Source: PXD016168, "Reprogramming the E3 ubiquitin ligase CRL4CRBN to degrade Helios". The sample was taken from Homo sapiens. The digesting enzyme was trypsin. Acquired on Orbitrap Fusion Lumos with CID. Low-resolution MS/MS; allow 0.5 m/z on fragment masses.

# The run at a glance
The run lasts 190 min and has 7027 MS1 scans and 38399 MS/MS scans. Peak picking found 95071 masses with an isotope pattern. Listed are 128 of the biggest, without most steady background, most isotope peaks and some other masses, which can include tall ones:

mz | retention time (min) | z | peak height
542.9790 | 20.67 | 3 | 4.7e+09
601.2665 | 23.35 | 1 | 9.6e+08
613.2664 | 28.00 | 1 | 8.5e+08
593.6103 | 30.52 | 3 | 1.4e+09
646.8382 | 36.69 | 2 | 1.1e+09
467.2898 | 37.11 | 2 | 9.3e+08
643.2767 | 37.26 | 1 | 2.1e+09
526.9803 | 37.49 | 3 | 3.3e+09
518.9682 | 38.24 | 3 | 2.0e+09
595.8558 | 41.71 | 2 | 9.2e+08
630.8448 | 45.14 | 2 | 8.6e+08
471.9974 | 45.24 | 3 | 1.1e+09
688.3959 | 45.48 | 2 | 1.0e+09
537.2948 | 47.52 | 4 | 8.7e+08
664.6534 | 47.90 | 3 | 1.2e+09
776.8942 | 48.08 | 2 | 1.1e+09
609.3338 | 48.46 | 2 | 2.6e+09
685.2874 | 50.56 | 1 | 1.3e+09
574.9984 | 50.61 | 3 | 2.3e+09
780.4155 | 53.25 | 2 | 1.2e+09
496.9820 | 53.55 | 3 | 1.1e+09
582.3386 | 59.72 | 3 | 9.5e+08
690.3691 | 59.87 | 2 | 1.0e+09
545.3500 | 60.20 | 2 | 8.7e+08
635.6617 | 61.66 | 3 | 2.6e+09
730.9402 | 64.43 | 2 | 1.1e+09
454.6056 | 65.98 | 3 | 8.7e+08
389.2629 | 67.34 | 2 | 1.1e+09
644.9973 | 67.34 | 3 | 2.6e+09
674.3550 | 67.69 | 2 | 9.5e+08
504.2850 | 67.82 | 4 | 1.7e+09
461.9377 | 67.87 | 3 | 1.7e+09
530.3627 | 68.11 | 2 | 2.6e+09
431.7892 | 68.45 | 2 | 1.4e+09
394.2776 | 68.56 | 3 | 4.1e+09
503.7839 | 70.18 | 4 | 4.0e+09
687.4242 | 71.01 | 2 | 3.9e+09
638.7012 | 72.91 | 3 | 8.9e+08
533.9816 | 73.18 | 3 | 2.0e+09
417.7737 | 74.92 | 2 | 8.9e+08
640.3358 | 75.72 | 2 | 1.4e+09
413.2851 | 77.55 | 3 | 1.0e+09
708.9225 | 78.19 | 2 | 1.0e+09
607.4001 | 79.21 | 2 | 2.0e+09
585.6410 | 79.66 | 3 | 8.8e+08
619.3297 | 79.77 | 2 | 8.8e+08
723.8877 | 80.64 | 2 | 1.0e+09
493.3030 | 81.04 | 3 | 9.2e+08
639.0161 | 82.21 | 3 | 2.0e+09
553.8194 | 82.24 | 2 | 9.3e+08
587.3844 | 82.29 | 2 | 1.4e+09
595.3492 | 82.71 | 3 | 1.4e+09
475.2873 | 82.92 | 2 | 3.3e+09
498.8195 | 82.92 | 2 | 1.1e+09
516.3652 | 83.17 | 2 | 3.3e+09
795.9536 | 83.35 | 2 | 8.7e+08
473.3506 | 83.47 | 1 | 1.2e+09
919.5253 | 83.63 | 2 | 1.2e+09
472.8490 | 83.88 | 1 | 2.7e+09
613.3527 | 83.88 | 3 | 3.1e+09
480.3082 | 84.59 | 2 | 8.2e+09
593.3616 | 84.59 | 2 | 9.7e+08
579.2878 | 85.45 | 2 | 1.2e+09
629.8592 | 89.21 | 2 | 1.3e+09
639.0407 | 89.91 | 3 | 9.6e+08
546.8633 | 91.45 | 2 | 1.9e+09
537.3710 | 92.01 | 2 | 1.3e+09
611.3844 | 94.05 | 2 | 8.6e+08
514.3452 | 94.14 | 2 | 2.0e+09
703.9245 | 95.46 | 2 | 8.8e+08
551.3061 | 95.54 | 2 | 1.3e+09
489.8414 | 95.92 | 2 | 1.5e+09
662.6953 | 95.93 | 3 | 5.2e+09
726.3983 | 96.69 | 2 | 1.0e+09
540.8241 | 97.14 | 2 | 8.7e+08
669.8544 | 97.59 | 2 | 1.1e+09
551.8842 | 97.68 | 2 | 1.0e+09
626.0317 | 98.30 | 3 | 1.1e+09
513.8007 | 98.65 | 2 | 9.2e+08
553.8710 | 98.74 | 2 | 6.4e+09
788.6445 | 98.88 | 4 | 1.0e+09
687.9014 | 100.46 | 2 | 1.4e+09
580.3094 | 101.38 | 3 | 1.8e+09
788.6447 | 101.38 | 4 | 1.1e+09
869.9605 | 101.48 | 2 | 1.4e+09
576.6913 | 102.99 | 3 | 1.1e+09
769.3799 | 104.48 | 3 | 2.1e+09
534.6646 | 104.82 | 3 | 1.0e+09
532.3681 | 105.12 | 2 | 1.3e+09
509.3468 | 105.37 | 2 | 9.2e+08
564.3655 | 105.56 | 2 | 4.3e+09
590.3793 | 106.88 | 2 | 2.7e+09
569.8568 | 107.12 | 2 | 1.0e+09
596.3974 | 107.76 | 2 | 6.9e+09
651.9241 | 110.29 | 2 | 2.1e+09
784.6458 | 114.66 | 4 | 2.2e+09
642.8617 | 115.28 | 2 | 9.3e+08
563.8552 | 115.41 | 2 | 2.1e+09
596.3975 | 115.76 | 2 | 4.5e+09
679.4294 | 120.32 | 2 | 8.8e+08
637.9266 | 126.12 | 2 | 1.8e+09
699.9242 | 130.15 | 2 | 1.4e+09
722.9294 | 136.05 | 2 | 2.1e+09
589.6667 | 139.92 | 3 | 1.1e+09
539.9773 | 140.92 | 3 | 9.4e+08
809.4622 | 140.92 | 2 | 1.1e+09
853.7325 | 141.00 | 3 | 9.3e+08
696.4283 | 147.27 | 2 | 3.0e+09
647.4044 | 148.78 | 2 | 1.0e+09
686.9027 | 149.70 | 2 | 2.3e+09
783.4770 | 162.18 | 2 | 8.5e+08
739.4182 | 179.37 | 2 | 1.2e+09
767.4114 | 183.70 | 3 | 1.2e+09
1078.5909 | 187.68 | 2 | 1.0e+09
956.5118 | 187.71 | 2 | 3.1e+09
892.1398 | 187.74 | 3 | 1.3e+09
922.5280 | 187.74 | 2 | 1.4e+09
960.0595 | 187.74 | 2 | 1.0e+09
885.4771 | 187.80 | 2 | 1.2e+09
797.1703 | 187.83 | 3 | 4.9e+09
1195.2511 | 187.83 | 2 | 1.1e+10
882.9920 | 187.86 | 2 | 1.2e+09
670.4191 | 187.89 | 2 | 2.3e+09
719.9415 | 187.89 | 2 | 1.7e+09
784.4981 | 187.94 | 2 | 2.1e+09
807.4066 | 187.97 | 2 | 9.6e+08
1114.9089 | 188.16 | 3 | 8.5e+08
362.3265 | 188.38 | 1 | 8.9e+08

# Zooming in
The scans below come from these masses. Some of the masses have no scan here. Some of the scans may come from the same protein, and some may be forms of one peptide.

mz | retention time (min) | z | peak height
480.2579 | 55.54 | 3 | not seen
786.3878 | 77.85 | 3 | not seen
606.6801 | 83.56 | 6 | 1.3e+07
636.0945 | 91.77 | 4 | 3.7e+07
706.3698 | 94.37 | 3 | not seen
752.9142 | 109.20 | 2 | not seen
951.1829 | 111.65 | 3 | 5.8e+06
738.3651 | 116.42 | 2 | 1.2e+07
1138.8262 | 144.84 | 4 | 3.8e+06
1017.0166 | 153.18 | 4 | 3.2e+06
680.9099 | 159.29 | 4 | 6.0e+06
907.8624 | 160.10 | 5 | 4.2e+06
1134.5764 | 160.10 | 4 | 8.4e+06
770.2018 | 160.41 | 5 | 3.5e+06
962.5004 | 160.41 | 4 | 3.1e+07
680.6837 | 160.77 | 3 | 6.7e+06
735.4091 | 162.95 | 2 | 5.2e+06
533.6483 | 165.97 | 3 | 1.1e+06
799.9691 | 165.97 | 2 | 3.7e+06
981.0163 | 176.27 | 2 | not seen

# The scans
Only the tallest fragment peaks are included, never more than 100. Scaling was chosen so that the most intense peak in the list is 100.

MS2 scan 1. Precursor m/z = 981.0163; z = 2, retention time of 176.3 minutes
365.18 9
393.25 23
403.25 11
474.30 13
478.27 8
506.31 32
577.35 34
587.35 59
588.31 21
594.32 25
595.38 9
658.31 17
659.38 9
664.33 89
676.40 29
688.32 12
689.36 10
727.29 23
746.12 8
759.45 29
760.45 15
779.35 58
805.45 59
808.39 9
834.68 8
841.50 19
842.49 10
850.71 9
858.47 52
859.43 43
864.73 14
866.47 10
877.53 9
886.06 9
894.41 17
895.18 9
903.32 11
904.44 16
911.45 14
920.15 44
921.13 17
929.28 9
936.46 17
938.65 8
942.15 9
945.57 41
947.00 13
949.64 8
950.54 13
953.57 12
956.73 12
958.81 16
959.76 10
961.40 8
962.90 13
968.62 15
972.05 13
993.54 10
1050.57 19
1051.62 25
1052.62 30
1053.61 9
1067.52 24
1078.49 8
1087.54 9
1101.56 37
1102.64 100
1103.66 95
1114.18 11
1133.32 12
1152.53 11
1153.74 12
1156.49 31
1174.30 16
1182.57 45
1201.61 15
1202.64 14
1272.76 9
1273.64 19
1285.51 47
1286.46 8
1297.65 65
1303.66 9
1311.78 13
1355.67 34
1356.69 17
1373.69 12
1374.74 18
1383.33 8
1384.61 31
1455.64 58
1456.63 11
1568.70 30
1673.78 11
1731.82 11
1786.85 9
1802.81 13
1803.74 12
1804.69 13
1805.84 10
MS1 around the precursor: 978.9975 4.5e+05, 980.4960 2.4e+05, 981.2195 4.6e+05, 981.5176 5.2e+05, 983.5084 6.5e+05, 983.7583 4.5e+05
Likeliest peptide: [TMT6plex]-YIAVEYVDDTQFLR
Match confidence: high
Other possibilities: none in contention
From: HLA class I histocompatibility antigen, alpha chain F (HLA-F, P30511)
Fragment matches: 664.33 is y5 | 1297.65 is b9 | 805.45 is b5 | 1455.64 is y12 | 779.35 is y6 | 1285.51 is y10 | 1182.57 is b8 | 577.35 is b3 | 506.31 is b2 | 1384.61 is y11 | 1156.49 is y9 | 1568.70 is y13 | 676.40 is b4 | 1067.52 is b7 | 393.25 is b1 | 894.41 is y7 | 658.31 is b4-H2O | 968.62 is b6 | 950.54 is b6-H2O | 972.05 is parent-H2O(2+) | 1456.63 is y12 iso1 | 1673.78 is b12 | 993.54 is y8 | 1786.85 is b13 | 365.18 is a1 | 659.38 is b4-H2O iso1 | 478.27 is a2 | 1286.46 is y10 iso1

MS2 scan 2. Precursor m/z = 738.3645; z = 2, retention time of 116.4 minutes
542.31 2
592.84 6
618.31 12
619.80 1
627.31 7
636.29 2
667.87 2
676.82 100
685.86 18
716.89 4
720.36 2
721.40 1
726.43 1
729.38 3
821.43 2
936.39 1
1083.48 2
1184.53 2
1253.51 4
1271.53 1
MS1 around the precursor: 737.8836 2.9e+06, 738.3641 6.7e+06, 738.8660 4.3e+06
Likeliest peptide: [TMT6plex]-ASASGFADFTSVS
Match confidence: fairly high
Other possibilities: none in contention
From: Epidermal growth factor receptor substrate 15-like 1 (EPS15L1, Q9UBC2)
Fragment matches: 1253.51 is b11-H2O | 729.38 is parent-H2O(2+) | 1184.53 is b10 | 1083.48 is b9 | 821.43 is b7 | 936.39 is b8 | 1271.53 is b11

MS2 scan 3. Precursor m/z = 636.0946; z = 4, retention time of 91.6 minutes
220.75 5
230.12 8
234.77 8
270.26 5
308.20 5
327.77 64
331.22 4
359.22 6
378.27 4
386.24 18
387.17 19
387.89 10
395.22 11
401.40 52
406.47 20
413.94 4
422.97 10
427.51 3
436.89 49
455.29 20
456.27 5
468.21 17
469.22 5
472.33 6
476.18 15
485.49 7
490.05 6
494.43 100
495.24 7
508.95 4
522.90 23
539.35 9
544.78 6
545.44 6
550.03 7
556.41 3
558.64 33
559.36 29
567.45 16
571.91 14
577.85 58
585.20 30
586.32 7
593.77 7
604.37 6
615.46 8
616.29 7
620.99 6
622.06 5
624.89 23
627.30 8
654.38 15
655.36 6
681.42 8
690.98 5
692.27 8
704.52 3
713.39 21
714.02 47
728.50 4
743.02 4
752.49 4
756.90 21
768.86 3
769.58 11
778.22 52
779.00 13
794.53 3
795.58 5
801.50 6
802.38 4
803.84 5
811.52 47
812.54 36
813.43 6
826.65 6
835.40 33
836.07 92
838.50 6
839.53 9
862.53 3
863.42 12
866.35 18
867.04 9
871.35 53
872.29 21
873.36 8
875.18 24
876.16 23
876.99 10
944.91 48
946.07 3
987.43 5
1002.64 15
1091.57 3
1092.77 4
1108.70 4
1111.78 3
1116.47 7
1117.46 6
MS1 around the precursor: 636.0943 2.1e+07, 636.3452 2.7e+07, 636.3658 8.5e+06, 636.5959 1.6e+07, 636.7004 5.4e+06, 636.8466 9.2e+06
Likeliest peptide: [TMT6plex]-THADFADEC[Carbamidomethyl]PK[TMT6plex]PELLAIR
Match confidence: high
Other possibilities: none in contention
From: Ran-specific GTPase-activating protein (RANBP1, P43487)
Fragment matches: 494.43 is b7(2+) | 327.77 is b4(2+) | 577.85 is b11(3+) | 871.35 is y13(2+) | 778.22 is y11(2+) | 401.40 is b5(2+) | 436.89 is b6(2+) | 944.91 is y14(2+) | 811.52 is y7 | 835.40 is y12(2+) | 558.64 is b8(2+) | 585.20 is y5 | 713.39 is y10(2+) | 866.35 is b11(2+) | 468.21 is b2 | 654.38 is b4 | 476.18 is y10(3+) | 539.35 is b3 | 692.27 is y16(3+) | 586.32 is y5 iso1 | 1116.47 is b8 | 1117.46 is b8 iso1 | 655.36 is b4 iso1 | 359.22 is y3 | 987.43 is b7 | 469.22 is b2 iso1

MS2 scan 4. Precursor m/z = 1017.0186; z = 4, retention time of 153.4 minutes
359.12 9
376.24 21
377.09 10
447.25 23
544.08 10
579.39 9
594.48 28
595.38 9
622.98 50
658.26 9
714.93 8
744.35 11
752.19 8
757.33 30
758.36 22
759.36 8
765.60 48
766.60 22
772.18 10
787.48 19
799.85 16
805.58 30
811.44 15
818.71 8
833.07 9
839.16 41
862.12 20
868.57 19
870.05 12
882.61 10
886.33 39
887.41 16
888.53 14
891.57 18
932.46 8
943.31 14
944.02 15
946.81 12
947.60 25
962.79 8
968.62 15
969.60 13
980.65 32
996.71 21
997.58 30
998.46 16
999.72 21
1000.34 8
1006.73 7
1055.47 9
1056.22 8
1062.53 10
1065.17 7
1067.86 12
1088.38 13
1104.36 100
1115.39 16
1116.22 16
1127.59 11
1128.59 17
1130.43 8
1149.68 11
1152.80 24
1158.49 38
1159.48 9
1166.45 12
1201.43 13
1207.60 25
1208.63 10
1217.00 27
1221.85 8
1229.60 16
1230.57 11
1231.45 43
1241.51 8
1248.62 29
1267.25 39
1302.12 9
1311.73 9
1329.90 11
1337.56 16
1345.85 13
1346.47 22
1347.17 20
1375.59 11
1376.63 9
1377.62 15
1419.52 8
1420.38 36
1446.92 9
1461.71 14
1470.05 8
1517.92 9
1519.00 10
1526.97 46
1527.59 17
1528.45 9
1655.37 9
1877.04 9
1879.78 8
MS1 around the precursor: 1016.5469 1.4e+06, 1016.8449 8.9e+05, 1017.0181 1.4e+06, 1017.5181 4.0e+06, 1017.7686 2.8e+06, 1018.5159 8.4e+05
Likeliest peptide: [TMT6plex]-K[TMT6plex]TPEGDASPSTPEENETTTTSAFTIQEYFAK[TMT6plex]
Match confidence: high
Other possibilities: none in contention
From: PIN2/TERF1-interacting telomerase inhibitor 1 (PINX1, Q96BK5)
Fragment matches: 622.98 is b8(2+) | 765.60 is b11(2+) | 886.33 is y5 | 757.33 is y4 | 594.48 is y3 | 447.25 is y2 | 376.24 is y1 | 1115.39 is b17(2+) | 887.41 is y5 iso1 | 1345.85 is b22(2+) | 1375.59 is y9 | 1127.59 is y7 | 544.08 is b6(2+) | 579.39 is b7(2+) | 1376.63 is y9 iso1 | 595.38 is y3 iso1 | 1055.47 is b16-H2O(2+) | 359.12 is y1-NH3 | 1419.52 is b23(2+) | 1470.05 is b24(2+) | 1000.34 is b15(2+) | 714.93 is b10(2+)

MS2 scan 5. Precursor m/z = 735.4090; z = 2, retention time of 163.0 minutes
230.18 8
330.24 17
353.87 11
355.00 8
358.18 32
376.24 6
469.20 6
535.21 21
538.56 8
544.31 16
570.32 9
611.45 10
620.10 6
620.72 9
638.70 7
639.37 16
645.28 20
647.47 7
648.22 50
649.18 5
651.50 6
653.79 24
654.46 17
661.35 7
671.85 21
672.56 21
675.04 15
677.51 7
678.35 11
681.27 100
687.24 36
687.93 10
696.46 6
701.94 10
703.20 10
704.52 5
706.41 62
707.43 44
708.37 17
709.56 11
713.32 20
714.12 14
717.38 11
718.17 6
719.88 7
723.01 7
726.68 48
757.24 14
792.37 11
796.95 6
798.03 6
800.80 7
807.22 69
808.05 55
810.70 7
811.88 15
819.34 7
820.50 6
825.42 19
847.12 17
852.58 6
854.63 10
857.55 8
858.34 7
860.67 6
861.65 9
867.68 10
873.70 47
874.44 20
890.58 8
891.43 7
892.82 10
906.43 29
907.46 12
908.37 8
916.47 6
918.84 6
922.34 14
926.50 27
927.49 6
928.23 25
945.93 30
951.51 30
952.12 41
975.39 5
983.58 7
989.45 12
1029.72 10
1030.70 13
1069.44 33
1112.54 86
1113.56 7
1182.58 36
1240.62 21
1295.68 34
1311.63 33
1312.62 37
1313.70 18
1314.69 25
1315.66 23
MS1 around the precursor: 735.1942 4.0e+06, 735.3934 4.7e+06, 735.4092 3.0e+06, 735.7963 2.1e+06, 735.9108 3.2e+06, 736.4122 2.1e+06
Likeliest peptide: [TMT6plex]-QWTFNYILR
Match confidence: high
Other possibilities: none in contention
From: Rab-like protein 6 (RABL6, Q3YEC7)
Fragment matches: 1112.54 is y8 | 726.68 is parent-H2O(2+) | 1182.58 is b7 | 1295.68 is b8 | 1069.44 is b6 | 358.18 is b1 | 906.43 is b5 | 926.50 is y7 | 645.28 is b3 | 825.42 is y6 | 330.24 is a1 | 544.31 is b2 | 907.46 is b5 iso1 | 792.37 is b4 | 678.35 is y5 | 1113.56 is y8 iso1 | 661.35 is y5-NH3 | 927.49 is y7 iso1

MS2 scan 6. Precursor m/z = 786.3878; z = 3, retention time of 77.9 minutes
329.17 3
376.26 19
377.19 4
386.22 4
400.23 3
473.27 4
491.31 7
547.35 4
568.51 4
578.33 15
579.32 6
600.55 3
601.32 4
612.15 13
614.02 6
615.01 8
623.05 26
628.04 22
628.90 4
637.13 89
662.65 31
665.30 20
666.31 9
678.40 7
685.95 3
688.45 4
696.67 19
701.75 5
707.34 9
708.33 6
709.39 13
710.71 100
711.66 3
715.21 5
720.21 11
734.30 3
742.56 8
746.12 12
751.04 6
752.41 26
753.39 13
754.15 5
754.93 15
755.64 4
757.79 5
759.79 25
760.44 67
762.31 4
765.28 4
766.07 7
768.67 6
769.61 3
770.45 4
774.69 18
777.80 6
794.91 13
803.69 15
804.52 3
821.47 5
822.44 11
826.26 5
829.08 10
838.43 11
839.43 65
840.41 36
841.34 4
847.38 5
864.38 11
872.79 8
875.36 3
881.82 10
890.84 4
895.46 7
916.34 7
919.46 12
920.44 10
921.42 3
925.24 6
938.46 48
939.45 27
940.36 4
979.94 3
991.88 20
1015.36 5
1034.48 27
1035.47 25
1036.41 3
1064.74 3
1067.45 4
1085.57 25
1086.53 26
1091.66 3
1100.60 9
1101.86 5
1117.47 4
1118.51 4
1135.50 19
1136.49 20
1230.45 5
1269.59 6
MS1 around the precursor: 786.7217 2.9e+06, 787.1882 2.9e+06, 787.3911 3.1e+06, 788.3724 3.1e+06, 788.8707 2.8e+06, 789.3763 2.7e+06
Likeliest peptide: [TMT6plex]-VAFC[Carbamidomethyl]PDDTHFVSSSSDK[TMT6plex]
Match confidence: high
Other possibilities: none in contention
From: Superkiller complex protein 8 (SKIC8, Q9GZS3)
Fragment matches: 710.71 is b10(2+) | 637.13 is b9(2+) | 839.43 is y6 | 938.46 is y7 | 840.41 is y6 iso1 | 662.65 is y10(2+) | 939.45 is y7 iso1 | 1034.48 is b7 | 752.41 is y5 | 759.79 is b11(2+) | 1085.57 is y8 | 991.88 is b16(2+) | 665.30 is y4 | 376.26 is y1 | 1135.50 is b8 | 578.33 is y3 | 803.69 is b12(2+) | 753.39 is y5 iso1 | 612.15 is y9(2+) | 919.46 is b6 | 720.21 is y11(2+) | 822.44 is y6-NH3 | 666.31 is y4 iso1 | 707.34 is b4 | 491.31 is y2 | 579.32 is y3 iso1 | 821.47 is y6-H2O | 377.19 is y1 iso1 | 473.27 is y2-H2O | 547.35 is b3 | 400.23 is b2 | 329.17 is b1

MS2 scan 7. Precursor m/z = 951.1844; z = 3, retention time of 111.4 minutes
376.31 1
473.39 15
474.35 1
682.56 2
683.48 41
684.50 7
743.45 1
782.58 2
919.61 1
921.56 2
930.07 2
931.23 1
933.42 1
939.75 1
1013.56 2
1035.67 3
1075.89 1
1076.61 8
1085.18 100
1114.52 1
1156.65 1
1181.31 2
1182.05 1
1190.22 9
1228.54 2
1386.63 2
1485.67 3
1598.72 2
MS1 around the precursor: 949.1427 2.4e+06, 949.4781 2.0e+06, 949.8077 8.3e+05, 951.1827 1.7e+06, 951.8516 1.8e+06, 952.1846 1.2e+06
Likeliest peptide: [TMT6plex]-NANVQDAATNSAVLNENNVPLPK[TMT6plex]
Match confidence: fairly high
Other possibilities: none in contention
From: Band 4.1-like protein 5 (EPB41L5, Q9HCM4)
Fragment matches: 1085.18 is b19(2+) | 683.48 is y4 | 473.39 is y2 | 1190.22 is b21(2+) | 684.50 is y4 iso1 | 1485.67 is b13 | 1035.67 is b18(2+) | 1013.56 is b8 | 1598.72 is b14 | 921.56 is b16(2+) | 782.58 is y5 | 1386.63 is b12 | 376.31 is y1 | 474.35 is y2 iso1

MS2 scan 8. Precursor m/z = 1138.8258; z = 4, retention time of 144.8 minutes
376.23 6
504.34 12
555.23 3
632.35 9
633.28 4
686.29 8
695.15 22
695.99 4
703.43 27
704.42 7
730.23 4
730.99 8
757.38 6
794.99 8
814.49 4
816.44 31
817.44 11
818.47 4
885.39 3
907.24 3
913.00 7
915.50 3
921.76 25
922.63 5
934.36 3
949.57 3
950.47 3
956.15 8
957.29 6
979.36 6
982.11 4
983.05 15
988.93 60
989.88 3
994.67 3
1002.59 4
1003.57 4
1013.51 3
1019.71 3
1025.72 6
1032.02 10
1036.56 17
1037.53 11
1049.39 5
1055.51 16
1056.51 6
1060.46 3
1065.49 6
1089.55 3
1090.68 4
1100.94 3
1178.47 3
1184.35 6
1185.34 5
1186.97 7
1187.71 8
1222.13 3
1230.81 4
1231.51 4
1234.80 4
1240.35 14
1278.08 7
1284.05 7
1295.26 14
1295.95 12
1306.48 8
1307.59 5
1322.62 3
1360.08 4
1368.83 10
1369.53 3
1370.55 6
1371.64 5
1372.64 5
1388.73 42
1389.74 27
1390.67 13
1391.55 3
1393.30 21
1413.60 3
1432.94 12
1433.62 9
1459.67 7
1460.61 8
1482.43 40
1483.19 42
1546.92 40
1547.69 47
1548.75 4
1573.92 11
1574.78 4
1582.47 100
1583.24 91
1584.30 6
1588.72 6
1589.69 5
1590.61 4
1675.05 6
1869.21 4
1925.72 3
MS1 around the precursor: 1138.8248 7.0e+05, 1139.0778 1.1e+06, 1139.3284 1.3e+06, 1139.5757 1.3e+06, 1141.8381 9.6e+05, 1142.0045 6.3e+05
Likeliest peptide: [TMT6plex]-VDTGVILEEGELK[TMT6plex]DDGEDSEM[Oxidation]QVEAPSDSSVIAQQK[TMT6plex] as its M+1 isotope
Match confidence: fairly high
Other possibilities: none in contention
From: Cleavage and polyadenylation specificity factor subunit 2 (CPSF2, Q9P2I0)
Fragment matches: 1582.47 is b25(2+) | 1388.73 is y11 | 1482.43 is b23(2+) | 1546.92 is b24(2+) | 816.44 is y5 | 703.43 is y4 | 1389.74 is y11 iso1 | 921.76 is b13(2+) | 695.15 is y11(2+) | 1036.56 is b15(2+) | 1240.35 is y21(2+) | 1295.26 is b20(2+) | 504.34 is y2 | 1432.94 is b22(2+) | 817.44 is y5 iso1 | 1368.83 is b21(2+) | 632.35 is y3 | 1460.61 is y12 iso1 | 794.99 is y13(2+) | 1459.67 is y12 | 704.42 is y4 iso1 | 376.23 is y1 | 1588.72 is y13 | 1589.69 is y13 iso1 | 633.28 is y3 iso1 | 814.49 is b6 | 982.11 is y16(2+) | 1002.59 is y7 | 1230.81 is b19(2+) | 915.50 is y6 | 1089.55 is y8

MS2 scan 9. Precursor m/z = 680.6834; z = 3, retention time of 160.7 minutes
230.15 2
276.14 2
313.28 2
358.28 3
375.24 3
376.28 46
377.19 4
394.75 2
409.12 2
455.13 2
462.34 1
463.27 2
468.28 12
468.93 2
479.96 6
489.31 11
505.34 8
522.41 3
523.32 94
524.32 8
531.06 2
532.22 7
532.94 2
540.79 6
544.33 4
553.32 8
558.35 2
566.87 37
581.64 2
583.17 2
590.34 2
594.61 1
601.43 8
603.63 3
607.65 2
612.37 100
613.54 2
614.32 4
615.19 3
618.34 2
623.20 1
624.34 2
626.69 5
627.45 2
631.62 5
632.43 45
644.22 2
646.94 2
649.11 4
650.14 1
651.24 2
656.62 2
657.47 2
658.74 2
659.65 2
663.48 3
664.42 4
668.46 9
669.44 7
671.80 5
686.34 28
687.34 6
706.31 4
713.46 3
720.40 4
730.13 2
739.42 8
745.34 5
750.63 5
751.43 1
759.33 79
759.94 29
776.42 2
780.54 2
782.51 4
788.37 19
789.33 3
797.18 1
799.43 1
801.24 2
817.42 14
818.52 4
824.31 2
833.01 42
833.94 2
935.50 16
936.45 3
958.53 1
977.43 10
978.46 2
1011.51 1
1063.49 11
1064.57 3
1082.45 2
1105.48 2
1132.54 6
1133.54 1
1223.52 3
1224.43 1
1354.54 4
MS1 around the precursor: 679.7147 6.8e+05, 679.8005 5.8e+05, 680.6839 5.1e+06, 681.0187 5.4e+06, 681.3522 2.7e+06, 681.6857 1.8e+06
Likeliest peptide: [TMT6plex]-QSTELFQC[Carbamidomethyl]MYFK[TMT6plex]
Match confidence: high
Other possibilities: none in contention
From: DIS3-like exonuclease 1 (DIS3L, Q8TF46)
Fragment matches: 612.37 is b8(2+) | 523.32 is y2 | 759.33 is b10(2+) | 376.28 is y1 | 833.01 is b11(2+) | 686.34 is y3 | 788.37 is b5 | 935.50 is b6 | 817.42 is y4 | 468.28 is b6(2+) | 489.31 is y5(2+) | 1063.49 is b7 | 977.43 is y5 | 668.46 is y3-H2O or b9-H2O(2+) | 505.34 is y2-H2O | 524.32 is y2 iso1 | 553.32 is y6(2+) | 532.22 is b7(2+) | 687.34 is y3 iso1 | 626.69 is y7(2+) | 1354.54 is b9 | 377.19 is y1 iso1 | 818.52 is y4 iso1 | 1223.52 is b8 | 1064.57 is b7 iso1 | 936.45 is b6 iso1 | 978.46 is y5 iso1 | 1105.48 is y6 | 1224.43 is b8 iso1

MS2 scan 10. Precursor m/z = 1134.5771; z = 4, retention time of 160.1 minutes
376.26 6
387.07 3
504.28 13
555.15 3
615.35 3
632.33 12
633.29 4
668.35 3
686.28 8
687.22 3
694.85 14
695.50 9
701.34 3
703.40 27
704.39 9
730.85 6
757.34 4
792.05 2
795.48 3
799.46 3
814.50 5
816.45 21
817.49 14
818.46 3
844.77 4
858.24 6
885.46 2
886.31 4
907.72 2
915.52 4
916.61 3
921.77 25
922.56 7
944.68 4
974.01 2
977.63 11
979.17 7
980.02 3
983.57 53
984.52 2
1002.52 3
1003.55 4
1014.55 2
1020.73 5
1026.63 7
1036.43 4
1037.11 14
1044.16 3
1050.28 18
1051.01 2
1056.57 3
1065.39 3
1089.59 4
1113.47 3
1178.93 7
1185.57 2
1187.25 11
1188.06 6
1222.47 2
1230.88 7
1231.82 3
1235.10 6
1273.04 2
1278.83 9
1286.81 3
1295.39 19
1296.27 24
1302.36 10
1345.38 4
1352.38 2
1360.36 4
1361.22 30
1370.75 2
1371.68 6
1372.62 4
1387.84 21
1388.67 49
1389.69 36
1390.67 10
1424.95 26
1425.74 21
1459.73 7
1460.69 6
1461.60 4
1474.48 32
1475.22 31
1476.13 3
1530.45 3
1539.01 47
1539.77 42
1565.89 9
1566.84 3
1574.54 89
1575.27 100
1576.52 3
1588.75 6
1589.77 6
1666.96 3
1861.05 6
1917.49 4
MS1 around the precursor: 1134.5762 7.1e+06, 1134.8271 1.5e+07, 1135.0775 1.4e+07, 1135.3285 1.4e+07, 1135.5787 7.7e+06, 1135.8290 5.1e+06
Likeliest peptide: [TMT6plex]-VDTGVILEEGELK[TMT6plex]DDGEDSEMQVEAPSDSSVIAQQK[TMT6plex]
Match confidence: high
Other possibilities: none in contention
From: Cleavage and polyadenylation specificity factor subunit 2 (CPSF2, Q9P2I0)
Fragment matches: 1574.54 is b25(2+) | 1388.67 is y11 | 1539.01 is b24(2+) | 1389.69 is y11 iso1 | 1474.48 is b23(2+) | 703.40 is y4 | 1424.95 is b22(2+) | 921.77 is b13(2+) | 816.45 is y5 | 1295.39 is b20(2+) | 694.85 is y11(2+) | 504.28 is y2 | 632.33 is y3 | 1187.25 is b18(2+) | 704.39 is y4 iso1 | 1459.73 is y12 | 1460.69 is y12 iso1 | 1589.77 is y13 iso1 | 376.26 is y1 | 1588.75 is y13 | 814.50 is b6 | 915.52 is y6 | 1089.59 is y8 | 633.29 is y3 iso1 | 701.34 is b5 | 1056.57 is b8 | 1002.52 is y7 | 615.35 is y3-NH3 | 916.61 is y6 iso1 | 799.46 is y5-NH3 | 1370.75 is y11-H2O | 974.01 is y16(2+) | 1185.57 is b9

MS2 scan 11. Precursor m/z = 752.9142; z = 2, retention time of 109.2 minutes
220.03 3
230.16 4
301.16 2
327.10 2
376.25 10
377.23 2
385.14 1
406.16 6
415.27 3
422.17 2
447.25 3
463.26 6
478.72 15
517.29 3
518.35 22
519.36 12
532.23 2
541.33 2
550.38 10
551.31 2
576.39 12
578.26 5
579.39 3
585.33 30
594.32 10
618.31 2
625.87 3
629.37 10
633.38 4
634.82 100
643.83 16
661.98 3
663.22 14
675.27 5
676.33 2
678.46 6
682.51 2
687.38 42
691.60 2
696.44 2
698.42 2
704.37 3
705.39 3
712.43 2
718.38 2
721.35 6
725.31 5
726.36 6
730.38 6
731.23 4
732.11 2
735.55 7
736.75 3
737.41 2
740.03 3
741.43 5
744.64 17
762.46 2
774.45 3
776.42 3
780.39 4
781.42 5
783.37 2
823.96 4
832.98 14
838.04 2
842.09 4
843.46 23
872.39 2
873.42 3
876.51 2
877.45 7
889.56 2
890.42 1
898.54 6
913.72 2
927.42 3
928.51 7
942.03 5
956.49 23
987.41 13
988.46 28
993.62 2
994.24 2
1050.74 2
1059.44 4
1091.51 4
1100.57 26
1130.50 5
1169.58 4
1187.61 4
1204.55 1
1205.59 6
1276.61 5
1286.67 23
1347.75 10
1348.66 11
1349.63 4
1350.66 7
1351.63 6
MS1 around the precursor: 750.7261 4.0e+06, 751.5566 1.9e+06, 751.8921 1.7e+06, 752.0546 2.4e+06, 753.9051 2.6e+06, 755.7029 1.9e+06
Likeliest peptide: [TMT6plex]-ANYFFDAAK[TMT6plex]
Match confidence: fairly high
Other possibilities: none in contention
From: WD repeat-containing protein 35 (WDR35, Q9P2L0)
Fragment matches: 518.35 is y3 | 987.41 is b6 | 550.38 is a3 | 376.25 is y1 | 725.31 is b4 | 578.26 is b3 | 633.38 is y4 | 1187.61 is y8-NH3 | 780.39 is y5 | 927.42 is y6 | 415.27 is b2 | 447.25 is y2 | 872.39 is b5 | 301.16 is b1 | 377.23 is y1 iso1

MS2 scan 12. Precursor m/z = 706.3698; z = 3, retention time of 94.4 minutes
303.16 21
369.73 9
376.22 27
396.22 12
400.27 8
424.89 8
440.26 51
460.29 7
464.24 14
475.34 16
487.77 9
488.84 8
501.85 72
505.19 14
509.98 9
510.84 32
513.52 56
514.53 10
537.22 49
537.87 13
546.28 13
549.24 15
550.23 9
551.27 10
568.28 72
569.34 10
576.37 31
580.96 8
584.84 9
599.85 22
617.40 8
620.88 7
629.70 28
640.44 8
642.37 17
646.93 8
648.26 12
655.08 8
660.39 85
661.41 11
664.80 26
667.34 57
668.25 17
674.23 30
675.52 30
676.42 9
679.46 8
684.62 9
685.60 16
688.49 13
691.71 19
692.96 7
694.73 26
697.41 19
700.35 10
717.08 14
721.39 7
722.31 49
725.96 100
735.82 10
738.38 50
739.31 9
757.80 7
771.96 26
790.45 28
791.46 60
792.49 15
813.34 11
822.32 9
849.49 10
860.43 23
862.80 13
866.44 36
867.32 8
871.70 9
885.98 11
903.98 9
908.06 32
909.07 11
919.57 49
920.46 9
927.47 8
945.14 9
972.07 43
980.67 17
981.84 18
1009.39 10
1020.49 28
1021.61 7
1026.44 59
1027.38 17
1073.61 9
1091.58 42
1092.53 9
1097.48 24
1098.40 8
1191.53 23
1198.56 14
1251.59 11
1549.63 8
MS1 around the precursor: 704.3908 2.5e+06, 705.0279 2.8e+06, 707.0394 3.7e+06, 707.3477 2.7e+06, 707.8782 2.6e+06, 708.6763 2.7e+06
Likeliest peptide: [TMT6plex]-GIIFMQTAC[Carbamidomethyl]QAVQHQR
Match confidence: high
Other possibilities: none in contention
From: DIS3-like exonuclease 1 (DIS3L, Q8TF46)
Fragment matches: 725.96 is b11(2+) | 660.39 is b4 | 568.28 is y4 | 791.46 is b5 | 1026.44 is y8 | 667.34 is y5 | 513.52 is y8(2+) or b3 | 440.26 is y3 | 738.38 is y6 | 919.57 is b6 | 537.22 is b8-H2O(2+) | 972.07 is b15(2+) | 1091.58 is b8 | 866.44 is y7 | 510.84 is b7(2+) | 908.06 is b14(2+) | 1020.49 is b7 | 1097.48 is y9 | 599.85 is y10(2+) | 303.16 is y2 | 1027.38 is y8 iso1 | 668.25 is y5 iso1 | 642.37 is b4-H2O | 549.24 is y9(2+) | 792.49 is b5 iso1 | 1198.56 is y10 | 717.08 is b11-H2O(2+) | 546.28 is b8(2+) | 661.41 is b4 iso1 | 1251.59 is b9 | 551.27 is y4-NH3 | 569.34 is y4 iso1 | 700.35 is parent-H2O(3+) | 920.46 is b6 iso1 | 739.31 is y6 iso1 | 1073.61 is b8-H2O | 1092.53 is b8 iso1 | 369.73 is y6(2+) | 867.32 is y7 iso1 | 617.40 is b9-H2O(2+) | 400.27 is b2 | 1098.40 is y9 iso1 | 721.39 is y6-NH3 | 1021.61 is b7 iso1 | 460.29 is b6(2+)

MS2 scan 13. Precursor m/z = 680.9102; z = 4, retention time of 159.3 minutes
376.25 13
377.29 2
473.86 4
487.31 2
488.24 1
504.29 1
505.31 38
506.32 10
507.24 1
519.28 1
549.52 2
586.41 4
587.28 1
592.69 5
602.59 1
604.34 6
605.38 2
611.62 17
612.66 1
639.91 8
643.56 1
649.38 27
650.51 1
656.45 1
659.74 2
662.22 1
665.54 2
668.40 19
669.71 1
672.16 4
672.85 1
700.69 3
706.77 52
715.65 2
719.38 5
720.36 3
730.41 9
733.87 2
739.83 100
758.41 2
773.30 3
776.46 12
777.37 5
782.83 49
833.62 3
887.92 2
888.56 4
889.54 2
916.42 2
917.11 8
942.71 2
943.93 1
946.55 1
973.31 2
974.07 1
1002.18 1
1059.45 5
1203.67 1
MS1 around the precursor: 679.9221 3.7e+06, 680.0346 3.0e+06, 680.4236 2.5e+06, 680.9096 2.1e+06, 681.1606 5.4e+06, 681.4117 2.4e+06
Likeliest peptide: [TMT6plex]-K[TMT6plex]PGHILVLLDTEGLGDVEK[TMT6plex]
Match confidence: high
Other possibilities: none in contention
From: Guanylate-binding protein 1 (GBP1, P32455)
Fragment matches: 739.83 is b17(3+) | 706.77 is b16(3+) or b9-H2O(2+) | 782.83 is b18(3+) | 505.31 is y2 | 649.38 is b14(3+) | 668.40 is b15(3+) | 611.62 is b13(3+) | 376.25 is y1 | 776.46 is y5 | 506.32 is y2 iso1 | 604.34 is y3 | 719.38 is y4 | 777.37 is y5 iso1 | 473.86 is y7(2+) | 586.41 is y3-H2O | 720.36 is y4 iso1 | 377.29 is y1 iso1 | 605.38 is y3 iso1 | 973.31 is b14(2+) | 587.28 is y3-H2O iso1

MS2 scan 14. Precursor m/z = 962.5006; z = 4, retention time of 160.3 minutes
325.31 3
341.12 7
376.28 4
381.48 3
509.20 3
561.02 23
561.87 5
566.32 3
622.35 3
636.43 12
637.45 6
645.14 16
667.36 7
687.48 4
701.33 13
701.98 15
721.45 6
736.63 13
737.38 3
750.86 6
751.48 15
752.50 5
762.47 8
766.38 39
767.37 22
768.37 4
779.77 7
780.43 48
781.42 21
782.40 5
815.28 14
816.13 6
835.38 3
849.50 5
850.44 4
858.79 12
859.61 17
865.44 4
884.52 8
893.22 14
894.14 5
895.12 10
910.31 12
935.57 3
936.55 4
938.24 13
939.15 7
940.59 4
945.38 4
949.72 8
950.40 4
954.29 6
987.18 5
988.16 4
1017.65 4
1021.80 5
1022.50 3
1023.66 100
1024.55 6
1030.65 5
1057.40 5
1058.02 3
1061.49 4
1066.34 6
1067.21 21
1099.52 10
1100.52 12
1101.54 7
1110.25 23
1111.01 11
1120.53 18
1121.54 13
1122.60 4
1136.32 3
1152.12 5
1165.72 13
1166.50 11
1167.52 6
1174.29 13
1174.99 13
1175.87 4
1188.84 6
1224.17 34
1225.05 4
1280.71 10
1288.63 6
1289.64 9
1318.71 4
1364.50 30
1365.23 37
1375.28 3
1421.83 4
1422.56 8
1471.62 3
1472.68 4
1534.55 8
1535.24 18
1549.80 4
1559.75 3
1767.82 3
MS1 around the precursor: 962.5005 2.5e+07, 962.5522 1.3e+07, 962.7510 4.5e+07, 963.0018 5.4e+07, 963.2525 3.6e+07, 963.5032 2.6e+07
Likeliest peptide: [TMT6plex]-AQHTLPQDPAIVQSSLGSASASPFQPHVPYSPFR
Match confidence: high
Other possibilities: none in contention
From: Protein LSM14 homolog B (LSM14B, Q9BX40)
Fragment matches: 780.43 is b5 | 766.38 is y6 | 1364.50 is y26(2+) | 561.02 is b8(2+) | 1110.25 is y21(2+) | 767.37 is y6 iso1 | 781.42 is b5 iso1 | 1120.53 is b8 | 815.28 is b13(2+) or y14(2+) | 938.24 is y17(2+) | 701.33 is b11(2+) | 736.63 is y12(2+) | 1121.54 is b8 iso1 | 1174.29 is y22(2+) | 1100.52 is b20-H2O(2+) | 858.79 is b14(2+) or y15(2+) | 1099.52 is y9 | 762.47 is b5-H2O | 667.36 is b4 | 750.86 is b12(2+) | 1288.63 is b10 | 1188.84 is b22(2+) | 987.18 is b17(2+) | 1030.65 is b18(2+) | 1421.83 is y27(2+) | 865.44 is y7 | 1471.62 is y12 | 566.32 is b3

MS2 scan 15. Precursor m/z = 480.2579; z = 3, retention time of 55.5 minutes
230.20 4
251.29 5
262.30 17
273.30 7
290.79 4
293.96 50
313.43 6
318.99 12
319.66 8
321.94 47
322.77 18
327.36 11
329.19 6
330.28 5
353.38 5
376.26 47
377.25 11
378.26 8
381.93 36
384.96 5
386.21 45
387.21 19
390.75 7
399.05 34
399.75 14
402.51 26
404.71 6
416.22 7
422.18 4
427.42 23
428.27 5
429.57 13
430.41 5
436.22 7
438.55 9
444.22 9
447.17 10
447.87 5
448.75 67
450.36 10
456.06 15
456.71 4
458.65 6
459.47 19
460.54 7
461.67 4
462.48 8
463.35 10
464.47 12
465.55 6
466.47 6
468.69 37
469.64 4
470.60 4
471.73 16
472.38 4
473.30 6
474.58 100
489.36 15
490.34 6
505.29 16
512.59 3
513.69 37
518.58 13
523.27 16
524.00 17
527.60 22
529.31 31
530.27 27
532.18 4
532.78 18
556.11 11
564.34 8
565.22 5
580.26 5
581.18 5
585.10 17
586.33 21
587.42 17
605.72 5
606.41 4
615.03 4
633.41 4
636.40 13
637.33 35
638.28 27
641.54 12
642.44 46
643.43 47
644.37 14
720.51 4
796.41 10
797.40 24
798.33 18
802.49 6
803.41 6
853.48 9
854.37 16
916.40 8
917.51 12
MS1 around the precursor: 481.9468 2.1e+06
Likeliest peptide: [TMT6plex]-WLLC[Carbamidomethyl]GGHGGPR
Match confidence: fairly high
Other possibilities: none in contention
From: Isoform 2 of 5'-nucleotidase domain-containing protein 2 (NT5DC2, Q9H857-2)
Fragment matches: 474.58 is parent-H2O(3+) | 642.44 is b3 | 386.21 is y4 | 637.33 is y7 | 399.05 is y8(2+) | 529.31 is b2 | 797.40 is y8 | 527.60 is b7(2+) | 262.30 is y5(2+) | 523.27 is y5 | 456.06 is y9(2+) | 556.11 is b8(2+) | 416.22 is b1 | 329.19 is y3 | 802.49 is b4 | 580.26 is y6 | 290.79 is y6(2+)

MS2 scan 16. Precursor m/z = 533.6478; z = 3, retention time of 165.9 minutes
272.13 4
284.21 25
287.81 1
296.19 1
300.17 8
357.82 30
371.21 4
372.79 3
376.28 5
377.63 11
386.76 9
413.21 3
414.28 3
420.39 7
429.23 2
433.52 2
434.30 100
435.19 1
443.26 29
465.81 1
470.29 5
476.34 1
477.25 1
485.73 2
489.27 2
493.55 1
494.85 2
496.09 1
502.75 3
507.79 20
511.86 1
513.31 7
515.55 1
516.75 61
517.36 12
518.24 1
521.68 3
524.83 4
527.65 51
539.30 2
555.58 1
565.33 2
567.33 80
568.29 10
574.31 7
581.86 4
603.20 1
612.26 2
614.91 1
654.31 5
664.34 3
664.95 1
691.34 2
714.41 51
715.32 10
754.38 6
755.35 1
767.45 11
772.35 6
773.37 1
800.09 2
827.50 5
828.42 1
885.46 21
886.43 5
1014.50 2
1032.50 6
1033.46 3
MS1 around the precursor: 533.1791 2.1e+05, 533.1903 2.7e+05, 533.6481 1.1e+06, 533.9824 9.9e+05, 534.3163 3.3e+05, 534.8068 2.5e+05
Likeliest peptide: [TMT6plex]-ALC[Carbamidomethyl]PTIFPVVPR
Match confidence: high
Other possibilities: none in contention
From: Long-chain-fatty-acid--CoA ligase 6 (ACSL6, Q9UKU0)
Fragment matches: 434.30 is b6-H2O(2+) | 567.33 is y5 | 516.75 is b7(2+) | 527.65 is parent-H2O(3+) | 714.41 is y6 | 357.82 is y6(2+) | 443.26 is b6(2+) | 284.21 is y5(2+) | 885.46 is b6 | 507.79 is b7-H2O(2+) | 568.29 is y5 iso1 | 715.32 is y6 iso1 | 386.76 is b5(2+) | 513.31 is y9(2+) | 574.31 is b3 | 754.38 is b5-H2O | 1032.50 is b7 | 772.35 is b5 | 470.29 is y4 | 827.50 is y7 | 886.43 is b6 iso1 | 272.13 is y2 | 371.21 is y3 | 1033.46 is b7 iso1 | 664.34 is b10(2+) | 565.33 is b8(2+) | 828.42 is y7 iso1 | 755.35 is b5-H2O iso1 | 773.37 is b5 iso1

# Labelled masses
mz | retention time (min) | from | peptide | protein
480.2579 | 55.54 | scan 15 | [TMT6plex]-WLLC[Carbamidomethyl]GGHGGPR | NT5DC2
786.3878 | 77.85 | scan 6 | [TMT6plex]-VAFC[Carbamidomethyl]PDDTHFVSSSSDK[TMT6plex] | SKIC8
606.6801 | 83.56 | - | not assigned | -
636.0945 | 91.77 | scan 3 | [TMT6plex]-THADFADEC[Carbamidomethyl]PK[TMT6plex]PELLAIR | RANBP1
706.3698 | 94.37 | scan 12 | [TMT6plex]-GIIFMQTAC[Carbamidomethyl]QAVQHQR | DIS3L
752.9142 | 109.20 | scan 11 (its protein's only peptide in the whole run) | [TMT6plex]-ANYFFDAAK[TMT6plex] | WDR35 (rests on one peptide)
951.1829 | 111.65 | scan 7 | [TMT6plex]-NANVQDAATNSAVLNENNVPLPK[TMT6plex] | EPB41L5
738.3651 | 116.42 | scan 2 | [TMT6plex]-ASASGFADFTSVS | EPS15L1
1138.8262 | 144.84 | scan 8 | [TMT6plex]-VDTGVILEEGELK[TMT6plex]DDGEDSEM[Oxidation]QVEAPSDSSVIAQQK[TMT6plex] as its M+1 isotope | CPSF2
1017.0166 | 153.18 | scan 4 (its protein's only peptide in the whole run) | [TMT6plex]-K[TMT6plex]TPEGDASPSTPEENETTTTSAFTIQEYFAK[TMT6plex] | PINX1 (rests on one peptide)
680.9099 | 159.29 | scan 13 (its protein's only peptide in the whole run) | [TMT6plex]-K[TMT6plex]PGHILVLLDTEGLGDVEK[TMT6plex] | GBP1 (rests on one peptide)
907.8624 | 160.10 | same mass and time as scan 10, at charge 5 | [TMT6plex]-VDTGVILEEGELK[TMT6plex]DDGEDSEMQVEAPSDSSVIAQQK[TMT6plex] | CPSF2
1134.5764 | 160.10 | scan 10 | [TMT6plex]-VDTGVILEEGELK[TMT6plex]DDGEDSEMQVEAPSDSSVIAQQK[TMT6plex] | CPSF2
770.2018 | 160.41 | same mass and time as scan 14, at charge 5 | [TMT6plex]-AQHTLPQDPAIVQSSLGSASASPFQPHVPYSPFR | LSM14B
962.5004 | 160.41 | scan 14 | [TMT6plex]-AQHTLPQDPAIVQSSLGSASASPFQPHVPYSPFR | LSM14B
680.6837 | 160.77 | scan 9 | [TMT6plex]-QSTELFQC[Carbamidomethyl]MYFK[TMT6plex] | DIS3L
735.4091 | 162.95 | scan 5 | [TMT6plex]-QWTFNYILR | RABL6
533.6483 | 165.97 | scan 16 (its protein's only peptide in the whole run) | [TMT6plex]-ALC[Carbamidomethyl]PTIFPVVPR | ACSL6 (rests on one peptide)
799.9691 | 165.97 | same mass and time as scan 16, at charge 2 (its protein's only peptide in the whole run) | [TMT6plex]-ALC[Carbamidomethyl]PTIFPVVPR | ACSL6 (rests on one peptide)
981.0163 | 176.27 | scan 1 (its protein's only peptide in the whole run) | [TMT6plex]-YIAVEYVDDTQFLR | HLA-F (rests on one peptide)

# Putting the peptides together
- Scans 9 and 12: 2 peptides of DIS3-like exonuclease 1 (DIS3L, Q8TF46). These scans cover residues 80-95 and 853-864 of its 1054 residues.